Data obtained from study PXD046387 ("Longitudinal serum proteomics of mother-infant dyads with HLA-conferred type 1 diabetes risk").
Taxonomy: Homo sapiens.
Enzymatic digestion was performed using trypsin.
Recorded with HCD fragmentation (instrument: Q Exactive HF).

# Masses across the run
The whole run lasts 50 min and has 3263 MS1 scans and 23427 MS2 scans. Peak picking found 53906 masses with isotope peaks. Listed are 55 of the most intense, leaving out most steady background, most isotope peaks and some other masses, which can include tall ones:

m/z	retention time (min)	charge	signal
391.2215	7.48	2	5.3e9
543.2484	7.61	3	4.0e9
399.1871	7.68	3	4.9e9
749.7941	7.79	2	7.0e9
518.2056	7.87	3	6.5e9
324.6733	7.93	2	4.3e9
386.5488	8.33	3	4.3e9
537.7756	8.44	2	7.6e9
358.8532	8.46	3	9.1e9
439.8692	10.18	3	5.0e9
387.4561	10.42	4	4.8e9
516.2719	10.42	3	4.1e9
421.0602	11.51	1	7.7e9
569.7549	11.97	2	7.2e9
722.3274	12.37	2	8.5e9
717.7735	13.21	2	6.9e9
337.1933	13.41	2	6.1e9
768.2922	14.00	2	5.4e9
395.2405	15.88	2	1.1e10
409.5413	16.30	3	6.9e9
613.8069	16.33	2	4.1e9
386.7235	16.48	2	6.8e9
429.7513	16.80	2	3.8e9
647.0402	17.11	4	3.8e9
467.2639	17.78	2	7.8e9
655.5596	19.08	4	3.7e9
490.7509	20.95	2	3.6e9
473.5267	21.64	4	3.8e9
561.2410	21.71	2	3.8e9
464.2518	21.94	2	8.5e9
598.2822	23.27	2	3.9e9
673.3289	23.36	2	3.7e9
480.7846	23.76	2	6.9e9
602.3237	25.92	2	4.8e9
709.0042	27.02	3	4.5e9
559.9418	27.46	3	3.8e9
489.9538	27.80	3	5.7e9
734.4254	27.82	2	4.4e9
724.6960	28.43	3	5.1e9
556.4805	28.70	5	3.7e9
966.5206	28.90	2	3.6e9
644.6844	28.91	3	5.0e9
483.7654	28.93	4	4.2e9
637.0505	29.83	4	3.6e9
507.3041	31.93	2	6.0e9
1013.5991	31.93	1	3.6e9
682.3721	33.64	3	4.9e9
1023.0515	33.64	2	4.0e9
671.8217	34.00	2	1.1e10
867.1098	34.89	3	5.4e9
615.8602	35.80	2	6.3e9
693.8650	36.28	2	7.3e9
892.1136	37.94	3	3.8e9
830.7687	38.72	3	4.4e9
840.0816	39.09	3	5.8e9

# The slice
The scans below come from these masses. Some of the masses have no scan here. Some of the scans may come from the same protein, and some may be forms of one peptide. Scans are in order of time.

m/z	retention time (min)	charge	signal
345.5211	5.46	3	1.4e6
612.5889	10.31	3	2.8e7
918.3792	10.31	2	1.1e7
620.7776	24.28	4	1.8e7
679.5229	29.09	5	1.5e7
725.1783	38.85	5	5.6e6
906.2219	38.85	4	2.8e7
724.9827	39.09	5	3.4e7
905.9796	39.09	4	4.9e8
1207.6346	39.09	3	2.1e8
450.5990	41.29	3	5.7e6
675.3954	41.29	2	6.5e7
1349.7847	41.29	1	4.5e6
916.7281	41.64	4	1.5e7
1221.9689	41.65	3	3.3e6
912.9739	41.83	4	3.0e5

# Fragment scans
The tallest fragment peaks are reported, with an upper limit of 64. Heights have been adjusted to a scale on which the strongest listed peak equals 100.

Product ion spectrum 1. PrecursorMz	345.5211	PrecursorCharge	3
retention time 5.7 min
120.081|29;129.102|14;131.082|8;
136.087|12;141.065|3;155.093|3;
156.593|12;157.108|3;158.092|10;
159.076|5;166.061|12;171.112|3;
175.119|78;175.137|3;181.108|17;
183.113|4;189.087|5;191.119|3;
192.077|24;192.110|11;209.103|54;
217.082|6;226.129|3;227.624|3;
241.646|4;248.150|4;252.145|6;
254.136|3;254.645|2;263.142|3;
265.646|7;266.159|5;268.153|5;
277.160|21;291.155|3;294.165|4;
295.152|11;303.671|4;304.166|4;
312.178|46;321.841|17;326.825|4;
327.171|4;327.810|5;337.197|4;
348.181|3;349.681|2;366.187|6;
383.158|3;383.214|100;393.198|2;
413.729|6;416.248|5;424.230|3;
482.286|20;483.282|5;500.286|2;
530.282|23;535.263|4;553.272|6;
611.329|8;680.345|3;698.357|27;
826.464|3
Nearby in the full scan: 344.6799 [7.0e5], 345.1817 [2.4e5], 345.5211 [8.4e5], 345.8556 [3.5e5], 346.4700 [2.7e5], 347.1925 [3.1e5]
Candidates, best first:
1. AHKSEVAHR - secure
From: Albumin (ALB, P02768)
Fragment ions:
y(2)²⁺	156.593
y(1)-H2O	157.108
y(1)-NH3	158.092
int VA	171.112
y(1)	175.119
a(2)	181.108
int SE-CO	189.087
y(3)²⁺	192.110
b(2)	209.103
int SE	217.082
y(4)²⁺	241.646
int HK	266.159
y(2)-H2O	294.165
y(2)-NH3	295.152
y(2)	312.178
y(8)³⁺	321.841
b(3)	337.197
y(6)²⁺	349.681
y(3)-NH3	366.187
y(3)	383.214
y(7)²⁺	413.729
b(4)	424.230
y(4)	482.286
b(5)-H2O	535.263
b(5)	553.272
y(5)	611.329
y(6)-H2O	680.345
y(6)	698.357

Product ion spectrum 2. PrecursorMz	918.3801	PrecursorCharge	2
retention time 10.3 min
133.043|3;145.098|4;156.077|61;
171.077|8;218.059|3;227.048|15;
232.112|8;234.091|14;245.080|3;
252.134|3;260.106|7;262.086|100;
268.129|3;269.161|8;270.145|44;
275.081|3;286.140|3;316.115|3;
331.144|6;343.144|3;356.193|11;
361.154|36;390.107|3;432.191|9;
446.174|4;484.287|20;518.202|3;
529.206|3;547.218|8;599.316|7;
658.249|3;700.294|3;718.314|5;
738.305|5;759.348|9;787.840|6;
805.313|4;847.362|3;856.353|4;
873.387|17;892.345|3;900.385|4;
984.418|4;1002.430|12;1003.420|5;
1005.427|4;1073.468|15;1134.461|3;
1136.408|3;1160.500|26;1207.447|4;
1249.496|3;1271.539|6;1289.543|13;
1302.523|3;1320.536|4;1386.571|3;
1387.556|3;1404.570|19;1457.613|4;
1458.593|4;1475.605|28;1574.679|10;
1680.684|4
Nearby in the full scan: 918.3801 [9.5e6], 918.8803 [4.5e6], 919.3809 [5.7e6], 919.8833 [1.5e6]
Candidates, best first:
1. TC[+57.0215]VADESAENC[+57.0215]DKSLH - secure
From: Albumin (ALB, P02768)
Fragment ions:
imm(C(cam))	133.043
y(1)	156.077
int C[+57.0215]V-CO	232.112
a(2)	234.091
int C[+57.0215]V	260.106
b(2)	262.086
y(2)	269.161
int NC[+57.0215]	275.081
int VAD	286.140
int ADE	316.115
int C[+57.0215]VA	331.144
b(3)-H2O	343.144
y(3)	356.193
b(3)	361.154
int NC[+57.0215]D	390.107
b(4)	432.191
int C[+57.0215]VAD	446.174
y(4)	484.287
int NC[+57.0215]DK	518.202
b(5)-H2O	529.206
b(5)	547.218
y(5)	599.316
b(6)-H2O	658.249
y(13)²⁺	738.305
y(6)	759.348
y(14)²⁺	787.840
y(7)-NH3	856.353
y(7)	873.387
y(8)-H2O	984.418
y(8)	1002.430
y(9)	1073.468
y(10)	1160.500
y(11)-H2O	1271.539
y(11)	1289.543
y(12)-H2O	1386.571
y(12)	1404.570
y(13)-NH3	1458.593
y(13)	1475.605
y(14)	1574.679
b(15)	1680.684

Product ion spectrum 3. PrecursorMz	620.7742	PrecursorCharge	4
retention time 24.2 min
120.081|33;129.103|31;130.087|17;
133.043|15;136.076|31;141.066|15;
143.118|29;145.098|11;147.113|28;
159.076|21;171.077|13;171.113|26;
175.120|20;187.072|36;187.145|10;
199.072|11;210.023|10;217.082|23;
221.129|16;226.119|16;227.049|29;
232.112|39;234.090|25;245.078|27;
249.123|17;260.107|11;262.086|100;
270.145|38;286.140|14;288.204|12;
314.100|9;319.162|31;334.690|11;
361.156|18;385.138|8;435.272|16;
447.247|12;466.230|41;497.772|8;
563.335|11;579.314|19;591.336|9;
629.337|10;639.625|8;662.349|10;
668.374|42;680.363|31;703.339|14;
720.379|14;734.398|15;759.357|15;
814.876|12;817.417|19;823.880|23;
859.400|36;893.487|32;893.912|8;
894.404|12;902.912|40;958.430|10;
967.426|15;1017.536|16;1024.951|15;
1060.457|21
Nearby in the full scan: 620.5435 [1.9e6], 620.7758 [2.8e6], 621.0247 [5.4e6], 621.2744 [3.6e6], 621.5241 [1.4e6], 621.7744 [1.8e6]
Candidates, best first:
1. TC[+57.0215]VADESAEN[-17.0265]C[+57.0215]DKSLHTLFGDK - favoured
From: Albumin (ALB, P02768), if the peptide is right
Fragment ions:
imm(F)	120.081
y(1)-H2O	129.103
y(1)-NH3	130.087
imm(C(cam))	133.043
int SA-H2O	141.066
int VA-CO	143.118
y(1)	147.113
int SA	159.076
int VA	171.113
int AD	187.072
int ES-H2O	199.072
int ES	217.082
int C[+57.0215]V-CO	232.112
a(2)	234.090
int DE	245.078
int C[+57.0215]V	260.107
b(2)	262.086
int VAD	286.140
y(3)	319.162
b(3)	361.156
int SAEN[-17.0265]	385.138
y(4)	466.230
y(5)	579.314
y(6)-H2O	662.349
y(6)	680.363
y(13)²⁺	759.357
y(14)-H2O²⁺	814.876
y(7)	817.417
y(14)²⁺	823.880
y(15)²⁺	859.400
y(16)-H2O²⁺	893.912
y(16)-NH3²⁺	894.404
y(16)²⁺	902.912
y(17)-H2O²⁺	958.430
y(17)²⁺	967.426
y(9)	1017.536
y(18)²⁺	1024.951

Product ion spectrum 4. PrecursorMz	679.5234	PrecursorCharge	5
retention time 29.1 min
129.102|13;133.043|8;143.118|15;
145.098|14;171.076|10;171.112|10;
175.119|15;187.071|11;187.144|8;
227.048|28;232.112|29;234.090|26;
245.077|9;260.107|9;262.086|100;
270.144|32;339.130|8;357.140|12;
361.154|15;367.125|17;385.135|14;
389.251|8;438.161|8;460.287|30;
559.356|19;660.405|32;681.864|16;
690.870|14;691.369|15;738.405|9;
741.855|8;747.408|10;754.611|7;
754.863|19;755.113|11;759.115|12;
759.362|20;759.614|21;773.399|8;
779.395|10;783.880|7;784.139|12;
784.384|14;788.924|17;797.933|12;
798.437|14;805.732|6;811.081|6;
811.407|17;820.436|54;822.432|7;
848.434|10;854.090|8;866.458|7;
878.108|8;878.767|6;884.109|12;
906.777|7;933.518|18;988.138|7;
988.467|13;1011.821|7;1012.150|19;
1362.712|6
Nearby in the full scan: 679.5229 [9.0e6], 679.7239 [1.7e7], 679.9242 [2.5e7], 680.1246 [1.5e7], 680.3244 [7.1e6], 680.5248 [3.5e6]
Candidates, best first: unknown

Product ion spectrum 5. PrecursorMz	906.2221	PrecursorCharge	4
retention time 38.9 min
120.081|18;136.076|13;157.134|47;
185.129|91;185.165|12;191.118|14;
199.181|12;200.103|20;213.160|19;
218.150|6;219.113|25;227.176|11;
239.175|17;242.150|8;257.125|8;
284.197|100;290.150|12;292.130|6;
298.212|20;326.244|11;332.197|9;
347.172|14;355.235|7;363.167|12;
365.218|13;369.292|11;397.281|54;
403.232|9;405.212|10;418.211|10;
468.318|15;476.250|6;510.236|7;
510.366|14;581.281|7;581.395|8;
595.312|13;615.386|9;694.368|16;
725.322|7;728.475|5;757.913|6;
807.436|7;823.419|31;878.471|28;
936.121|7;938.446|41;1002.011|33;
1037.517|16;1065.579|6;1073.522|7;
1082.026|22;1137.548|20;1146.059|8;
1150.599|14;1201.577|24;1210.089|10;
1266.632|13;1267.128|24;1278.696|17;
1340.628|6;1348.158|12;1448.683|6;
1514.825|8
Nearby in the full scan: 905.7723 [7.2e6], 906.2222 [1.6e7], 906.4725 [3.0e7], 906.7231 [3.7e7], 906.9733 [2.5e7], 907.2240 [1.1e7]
Candidates, best first:
1. ALVLIAFAQYLQQC[+57.0215]PFEDHVKLVN[+0.9840]EVTEFAK - secure
From: Albumin (ALB, P02768)
Fragment ions:
imm(F)	120.081
imm(Y)	136.076
a(2)	157.134
b(2)	185.129
int LV-CO	185.165
int AF-CO	191.118
int LI-CO	199.181
int AQ	200.103
int LV	213.160
y(2)	218.150
int AF	219.113
int LI	227.176
int LQ	242.150
int QQ	257.125
b(3)	284.197
int AFA	290.150
int QY	292.130
int LIA	298.212
int LVL	326.244
int IAF	332.197
int FAQ	347.172
int AQY	363.167
y(3)	365.218
b(4)	397.281
int IAFA	403.232
int QYL	405.212
int AFAQ	418.211
y(4)-H2O	476.250
int FAQY	510.236
b(5)	510.366
y(5)	595.312
int PFEDHV	725.322
b(7)	728.475
y(13)²⁺	757.913
y(7)	823.419
y(8)	938.446
y(17)²⁺	1002.011
y(9)	1037.517
y(18)-NH3²⁺	1073.522
y(18)²⁺	1082.026
y(19)-NH3²⁺	1137.548
y(19)²⁺	1146.059
y(10)	1150.599
y(20)-NH3²⁺	1201.577
y(20)²⁺	1210.089
y(21)²⁺	1266.632
y(21)²⁺ 13C	1267.128
y(11)	1278.696
y(22)²⁺	1348.158
y(13)	1514.825

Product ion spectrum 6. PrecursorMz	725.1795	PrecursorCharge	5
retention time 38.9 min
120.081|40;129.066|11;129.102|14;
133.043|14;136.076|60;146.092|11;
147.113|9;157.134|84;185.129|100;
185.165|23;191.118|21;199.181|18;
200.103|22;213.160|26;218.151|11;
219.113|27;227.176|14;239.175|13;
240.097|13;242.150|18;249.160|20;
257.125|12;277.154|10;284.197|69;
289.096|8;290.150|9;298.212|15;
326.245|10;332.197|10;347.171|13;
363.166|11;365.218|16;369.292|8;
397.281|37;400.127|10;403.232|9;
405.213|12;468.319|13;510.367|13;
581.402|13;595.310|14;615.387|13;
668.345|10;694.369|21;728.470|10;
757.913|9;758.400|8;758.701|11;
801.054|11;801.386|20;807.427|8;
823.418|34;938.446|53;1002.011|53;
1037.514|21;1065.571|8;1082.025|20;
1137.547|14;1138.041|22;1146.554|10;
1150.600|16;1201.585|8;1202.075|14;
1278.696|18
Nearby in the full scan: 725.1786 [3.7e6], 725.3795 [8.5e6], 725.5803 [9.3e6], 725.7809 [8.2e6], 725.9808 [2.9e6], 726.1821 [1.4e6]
Same neutral mass as scan 5, at another charge and at about the same time. Recurring here: scan 5's y(7), y(8), y(9), y(10), y(11), y(13)²⁺, y(17)²⁺ and y(18)²⁺.
Candidates, best first:
1. ALVLIAFAQYLQQC[+57.0215]PFEDHVKLVN[+0.9840]EVTEFAK - secure
From: Albumin (ALB, P02768)
Fragment ions:
imm(F)	120.081
y(1)-H2O	129.102
imm(C(cam))	133.043
imm(Y)	136.076
y(1)	147.113
a(2)	157.134
b(2)	185.129
int LV-CO	185.165
int AF-CO	191.118
int LI-CO	199.181
int AQ	200.103
int LV	213.160
y(2)	218.151
int AF	219.113
int LI	227.176
int LQ	242.150
int YL-CO	249.160
int QQ	257.125
int YL	277.154
b(3)	284.197
int QC[+57.0215]	289.096
int AFA	290.150
int LIA	298.212
int LVL	326.245
int IAF	332.197
int FAQ	347.171
int AQY	363.166
y(3)	365.218
b(4)	397.281
int IAFA	403.232
int QYL	405.213
b(5)	510.367
b(6)	581.402
y(5)	595.310
y(17)³⁺	668.345
b(7)	728.470
y(13)²⁺	757.913
y(7)	823.418
y(8)	938.446
y(17)²⁺	1002.011
y(9)	1037.514
y(18)²⁺	1082.025
y(19)-NH3²⁺	1137.547
y(19)-NH3²⁺ 13C	1138.041
y(10)	1150.600
y(11)	1278.696

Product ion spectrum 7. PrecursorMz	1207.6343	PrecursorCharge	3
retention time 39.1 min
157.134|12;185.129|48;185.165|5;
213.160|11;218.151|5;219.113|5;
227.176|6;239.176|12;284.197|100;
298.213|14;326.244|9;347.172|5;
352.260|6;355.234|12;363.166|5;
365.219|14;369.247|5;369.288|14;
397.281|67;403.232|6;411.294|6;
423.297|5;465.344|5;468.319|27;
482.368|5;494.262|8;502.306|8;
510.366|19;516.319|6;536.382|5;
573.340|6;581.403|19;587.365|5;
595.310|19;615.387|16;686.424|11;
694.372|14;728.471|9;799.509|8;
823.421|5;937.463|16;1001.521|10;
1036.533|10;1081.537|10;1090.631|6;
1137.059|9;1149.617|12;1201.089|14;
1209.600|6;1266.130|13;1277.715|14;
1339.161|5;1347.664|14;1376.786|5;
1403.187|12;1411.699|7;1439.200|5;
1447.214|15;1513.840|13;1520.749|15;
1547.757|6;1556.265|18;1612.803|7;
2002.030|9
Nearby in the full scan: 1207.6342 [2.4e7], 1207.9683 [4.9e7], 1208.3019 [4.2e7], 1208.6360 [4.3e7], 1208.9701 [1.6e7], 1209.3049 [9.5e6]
Against scan 5, this peptide measures about 0.98 Da lighter. The peaks in common include scan 5's b(3), b(4), b(5), b(7), y(2), y(3), y(5) and y(7). Moved by the same mass: that scan's y(8) to 937.463, y(9) to 1036.533, y(10) to 1149.617, y(11) to 1277.715, y(13) to 1513.840.
Candidates, best first:
1. ALVLIAFAQYLQQC[+57.0215]PFEDHVKLVNEVTEFAK - secure
From: Albumin (ALB, P02768)
Fragment ions:
a(2)	157.134
b(2)	185.129
int LV-CO	185.165
int LV	213.160
y(2)	218.151
int AF	219.113
int LI	227.176
b(3)	284.197
int LIA	298.213
int LVL	326.244
int FAQ	347.172
int AQY	363.166
y(3)	365.219
a(4)	369.288
b(4)	397.281
int IAFA	403.232
a(5)	482.368
y(4)	494.262
b(5)	510.366
b(6)	581.403
y(5)	595.310
y(6)	694.372
b(7)	728.471
b(8)	799.509
y(7)	823.421
y(8)	937.463
y(17)²⁺	1001.521
y(9)	1036.533
y(18)²⁺	1081.537
b(10)	1090.631
y(19)-NH3²⁺	1137.059
y(10)	1149.617
y(20)-NH3²⁺	1201.089
y(20)²⁺	1209.600
y(21)²⁺	1266.130
y(11)	1277.715
y(22)-NH3²⁺	1339.161
y(22)²⁺	1347.664
y(12)	1376.786
y(23)-NH3²⁺	1403.187
y(23)²⁺	1411.699
y(24)²⁺	1447.214
y(13)	1513.840
y(25)²⁺	1520.749
y(26)-NH3²⁺	1547.757
y(26)²⁺	1556.265
y(27)²⁺	1612.803
y(17)	2002.030

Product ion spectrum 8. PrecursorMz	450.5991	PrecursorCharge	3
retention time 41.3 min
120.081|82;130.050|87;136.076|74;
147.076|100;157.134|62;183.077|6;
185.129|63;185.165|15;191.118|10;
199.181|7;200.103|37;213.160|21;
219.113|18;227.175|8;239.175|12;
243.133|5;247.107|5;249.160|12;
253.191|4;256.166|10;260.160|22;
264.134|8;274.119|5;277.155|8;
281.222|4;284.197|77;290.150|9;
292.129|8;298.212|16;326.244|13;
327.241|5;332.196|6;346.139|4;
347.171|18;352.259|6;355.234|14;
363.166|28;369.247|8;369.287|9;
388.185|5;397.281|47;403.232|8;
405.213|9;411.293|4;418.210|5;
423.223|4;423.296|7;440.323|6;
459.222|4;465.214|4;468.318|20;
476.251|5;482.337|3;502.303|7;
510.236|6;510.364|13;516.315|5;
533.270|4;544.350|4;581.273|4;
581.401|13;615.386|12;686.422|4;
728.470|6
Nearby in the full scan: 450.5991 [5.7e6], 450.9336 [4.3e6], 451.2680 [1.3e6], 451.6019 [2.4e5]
Compared with scan 7, the neutral mass is about 2271.11 Da lighter. Shared peaks include scan 7's b(2), b(3), b(4), b(5), b(6) and b(7).
Candidates, best first:
1. ALVLIAFAQYLQ - secure
From: Albumin (ALB, P02768)
Fragment ions:
imm(F)	120.081
y(1)-NH3	130.050
imm(Y)	136.076
y(1)	147.076
a(2)	157.134
b(2)	185.129
int LV-CO	185.165
int AF-CO	191.118
int LI-CO	199.181
int AQ	200.103
int LV	213.160
int AF	219.113
int LI	227.175
y(2)-NH3	243.133
int YL-CO	249.160
y(2)	260.160
int QY-CO	264.134
int YL	277.155
b(3)	284.197
int AFA	290.150
int QY	292.129
int LIA	298.212
int LVL	326.244
int IAF	332.196
int FAQ	347.171
int AQY	363.166
a(4)	369.287
b(4)	397.281
int IAFA	403.232
y(3)-H2O	405.213
int AFAQ	418.210
y(3)	423.223
int AQYL	476.251
int FAQY	510.236
b(5)	510.364
y(4)-H2O	533.270
b(6)	581.401
b(7)	728.470

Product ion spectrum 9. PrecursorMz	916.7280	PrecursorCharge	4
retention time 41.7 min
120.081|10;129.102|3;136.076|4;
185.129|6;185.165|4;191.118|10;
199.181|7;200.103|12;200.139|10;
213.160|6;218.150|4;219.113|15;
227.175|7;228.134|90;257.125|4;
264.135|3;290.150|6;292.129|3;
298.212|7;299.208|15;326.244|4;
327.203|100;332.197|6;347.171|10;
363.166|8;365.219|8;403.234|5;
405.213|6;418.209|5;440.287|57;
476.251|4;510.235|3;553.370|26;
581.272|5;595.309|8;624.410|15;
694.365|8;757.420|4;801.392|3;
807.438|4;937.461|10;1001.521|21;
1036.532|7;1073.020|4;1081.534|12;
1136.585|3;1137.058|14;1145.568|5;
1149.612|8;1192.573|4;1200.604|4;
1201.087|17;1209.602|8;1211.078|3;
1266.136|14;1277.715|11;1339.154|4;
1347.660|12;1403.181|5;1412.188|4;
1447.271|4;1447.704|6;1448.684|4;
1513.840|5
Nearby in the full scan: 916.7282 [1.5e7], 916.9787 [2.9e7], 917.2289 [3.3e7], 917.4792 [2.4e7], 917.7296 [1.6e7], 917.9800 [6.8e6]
Relative to scan 7, the neutral mass is about 43.00 Da heavier. Recurring here: scan 7's y(10), y(11), y(13), y(17)²⁺, y(18)²⁺, y(20)²⁺, y(21)²⁺ and y(22)²⁺. Moved by the same mass: that scan's b(2) to 228.134, b(3) to 327.203, b(4) to 440.287, b(5) to 553.370, b(6) to 624.410.
Candidates, best first:
1. [+43.0058]-ALVLIAFAQYLQQC[+57.0215]PFEDHVKLVNEVTEFAK - probable
From: Albumin (ALB, P02768)
Fragment ions:
imm(F)	120.081
y(1)-H2O	129.102
imm(Y)	136.076
int IA	185.129
int LV-CO	185.165
int AF-CO	191.118
int LI-CO	199.181
int AQ	200.103
a(2)	200.139
int LV	213.160
y(2)	218.150
int AF	219.113
int LI	227.175
b(2)	228.134
int QQ	257.125
int QY-CO	264.135
int AFA	290.150
int QY	292.129
int LIA	298.212
a(3)	299.208
int LVL	326.244
b(3)	327.203
int IAF	332.197
int FAQ	347.171
int AQY	363.166
y(3)	365.219
int IAFA	403.234
int QYL	405.213
int AFAQ	418.209
b(4)	440.287
y(4)-H2O	476.251
int FAQY	510.235
b(5)	553.370
y(5)	595.309
b(6)	624.410
y(13)²⁺	757.420
y(8)	937.461
y(17)²⁺	1001.521
y(9)	1036.532
y(18)-NH3²⁺	1073.020
y(18)²⁺	1081.534
y(19)-NH3²⁺	1137.058
y(19)²⁺	1145.568
y(10)	1149.612
y(20)-NH3²⁺	1201.087
y(20)²⁺	1209.602
y(21)²⁺	1266.136
y(11)	1277.715
y(22)-NH3²⁺	1339.154
y(22)²⁺	1347.660
y(23)-NH3²⁺	1403.181
y(13)	1513.840

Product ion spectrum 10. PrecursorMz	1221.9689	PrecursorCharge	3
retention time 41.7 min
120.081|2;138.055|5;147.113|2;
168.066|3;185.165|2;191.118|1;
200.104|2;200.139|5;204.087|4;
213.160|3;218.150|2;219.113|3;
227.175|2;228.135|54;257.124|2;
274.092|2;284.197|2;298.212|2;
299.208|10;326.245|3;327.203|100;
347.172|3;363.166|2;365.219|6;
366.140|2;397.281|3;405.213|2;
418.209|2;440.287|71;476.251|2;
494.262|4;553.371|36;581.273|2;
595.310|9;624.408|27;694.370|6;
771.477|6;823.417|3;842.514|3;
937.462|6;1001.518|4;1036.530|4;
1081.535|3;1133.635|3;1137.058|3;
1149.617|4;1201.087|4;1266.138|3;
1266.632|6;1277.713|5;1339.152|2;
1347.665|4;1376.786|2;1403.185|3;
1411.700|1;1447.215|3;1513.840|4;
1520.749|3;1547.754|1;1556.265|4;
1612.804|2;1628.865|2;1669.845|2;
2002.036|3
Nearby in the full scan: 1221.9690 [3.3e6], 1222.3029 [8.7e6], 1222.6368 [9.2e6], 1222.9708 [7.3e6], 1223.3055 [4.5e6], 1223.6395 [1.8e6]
The same neutral mass as scan 9, in a different charge state and at about the same time. Recurring here: that scan's y(9), y(10), y(11), y(13), y(17)²⁺, y(18)²⁺, y(21)²⁺ and y(22)²⁺.
Candidates, best first:
1. [+43.0058]-ALVLIAFAQYLQQC[+57.0215]PFEDHVKLVNEVTEFAK - probable
From: Albumin (ALB, P02768)
Fragment ions:
imm(F)	120.081
y(1)	147.113
int LV-CO	185.165
int AF-CO	191.118
int AQ	200.104
a(2)	200.139
int LV	213.160
y(2)	218.150
int AF	219.113
int LI	227.175
b(2)	228.135
int QQ	257.124
int LIA	298.212
a(3)	299.208
int LVL	326.245
b(3)	327.203
int FAQ	347.172
int AQY	363.166
y(3)	365.219
int VLIA	397.281
int QYL	405.213
int AFAQ	418.209
b(4)	440.287
y(4)-H2O	476.251
y(4)	494.262
b(5)	553.371
y(5)	595.310
b(6)	624.408
y(6)	694.370
b(7)	771.477
y(7)	823.417
b(8)	842.514
y(8)	937.462
y(17)²⁺	1001.518
y(9)	1036.530
y(18)²⁺	1081.535
b(10)	1133.635
y(19)-NH3²⁺	1137.058
y(10)	1149.617
y(20)-NH3²⁺	1201.087
y(21)²⁺	1266.138
y(21)²⁺ 13C	1266.632
y(11)	1277.713
y(22)-NH3²⁺	1339.152
y(22)²⁺	1347.665
y(12)	1376.786
y(23)-NH3²⁺	1403.185
y(23)²⁺	1411.700
y(24)²⁺	1447.215
y(13)	1513.840
y(25)²⁺	1520.749
y(26)-NH3²⁺	1547.754
y(26)²⁺	1556.265
y(27)²⁺	1612.804
y(14)	1628.865
y(17)	2002.036

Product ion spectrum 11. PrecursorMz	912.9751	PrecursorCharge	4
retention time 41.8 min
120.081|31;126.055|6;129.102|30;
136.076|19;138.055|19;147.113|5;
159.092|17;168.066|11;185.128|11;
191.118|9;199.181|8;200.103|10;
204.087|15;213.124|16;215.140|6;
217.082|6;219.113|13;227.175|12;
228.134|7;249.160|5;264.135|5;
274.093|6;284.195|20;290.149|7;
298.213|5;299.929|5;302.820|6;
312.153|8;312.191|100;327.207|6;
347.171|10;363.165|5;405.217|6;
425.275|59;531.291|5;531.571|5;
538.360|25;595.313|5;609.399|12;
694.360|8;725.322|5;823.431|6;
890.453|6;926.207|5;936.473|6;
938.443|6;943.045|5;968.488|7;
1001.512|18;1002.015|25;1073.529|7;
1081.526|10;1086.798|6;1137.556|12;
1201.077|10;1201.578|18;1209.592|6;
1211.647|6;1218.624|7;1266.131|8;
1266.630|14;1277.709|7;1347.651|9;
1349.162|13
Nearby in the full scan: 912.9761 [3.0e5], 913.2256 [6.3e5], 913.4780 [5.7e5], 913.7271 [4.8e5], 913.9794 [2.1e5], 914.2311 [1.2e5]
Candidates, best first:
1. [+27.9949]-ALVLIAFAQYLQQC[+57.0215]PFEDHVKLVNEVTEFAK - uncertain
From: Albumin (ALB, P02768), if the peptide is right
Fragment ions:
imm(F)	120.081
y(1)-H2O	129.102
imm(Y)	136.076
y(1)	147.113
a(2)	185.128
int AF-CO	191.118
int LI-CO	199.181
int AQ	200.103
b(2)	213.124
int AF	219.113
int LI	227.175
a(3)	284.195
int AFA	290.149
int LIA	298.213
b(3)	312.191
int FAQ	347.171
int AQY	363.165
b(4)	425.275
b(5)	538.360
y(5)	595.313
b(6)	609.399
int PFEDHV	725.322
y(7)	823.431
y(17)²⁺	1001.512
y(17)²⁺ 13C	1002.015
y(18)²⁺	1081.526
y(20)-NH3²⁺	1201.077
y(20)-NH3²⁺ 13C	1201.578
y(20)²⁺	1209.592
y(21)²⁺	1266.131
y(21)²⁺ 13C	1266.630
y(11)	1277.709
y(22)²⁺	1347.651

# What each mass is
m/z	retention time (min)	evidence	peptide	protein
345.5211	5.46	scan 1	AHKSEVAHR	ALB
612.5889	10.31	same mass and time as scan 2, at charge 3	TC[+57.0215]VADESAENC[+57.0215]DKSLH	ALB
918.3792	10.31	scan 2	TC[+57.0215]VADESAENC[+57.0215]DKSLH	ALB
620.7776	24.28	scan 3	TC[+57.0215]VADESAEN[-17.0265]C[+57.0215]DKSLHTLFGDK (uncertain)	ALB, if the peptide is right
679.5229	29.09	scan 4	unknown	-
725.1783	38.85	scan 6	ALVLIAFAQYLQQC[+57.0215]PFEDHVKLVN[+0.9840]EVTEFAK	ALB
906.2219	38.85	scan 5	ALVLIAFAQYLQQC[+57.0215]PFEDHVKLVN[+0.9840]EVTEFAK	ALB
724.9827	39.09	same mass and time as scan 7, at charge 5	ALVLIAFAQYLQQC[+57.0215]PFEDHVKLVNEVTEFAK	ALB
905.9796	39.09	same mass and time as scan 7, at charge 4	ALVLIAFAQYLQQC[+57.0215]PFEDHVKLVNEVTEFAK	ALB
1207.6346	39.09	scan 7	ALVLIAFAQYLQQC[+57.0215]PFEDHVKLVNEVTEFAK	ALB
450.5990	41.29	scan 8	ALVLIAFAQYLQ	ALB
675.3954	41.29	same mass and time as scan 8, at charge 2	ALVLIAFAQYLQ	ALB
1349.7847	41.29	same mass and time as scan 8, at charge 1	ALVLIAFAQYLQ	ALB
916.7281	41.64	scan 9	[+43.0058]-ALVLIAFAQYLQQC[+57.0215]PFEDHVKLVNEVTEFAK	ALB
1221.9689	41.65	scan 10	[+43.0058]-ALVLIAFAQYLQQC[+57.0215]PFEDHVKLVNEVTEFAK	ALB
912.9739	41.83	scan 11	[+27.9949]-ALVLIAFAQYLQQC[+57.0215]PFEDHVKLVNEVTEFAK (only a guess)	ALB, if the peptide is right

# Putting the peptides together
- Scans 1, 2, 5, 6, 7, 8, 9 and 10: 4 peptides of Albumin (ALB, P02768). These scans cover residues 26-34 and 45-91 of its 609 residues. Scans 3 and 11 may belong here too.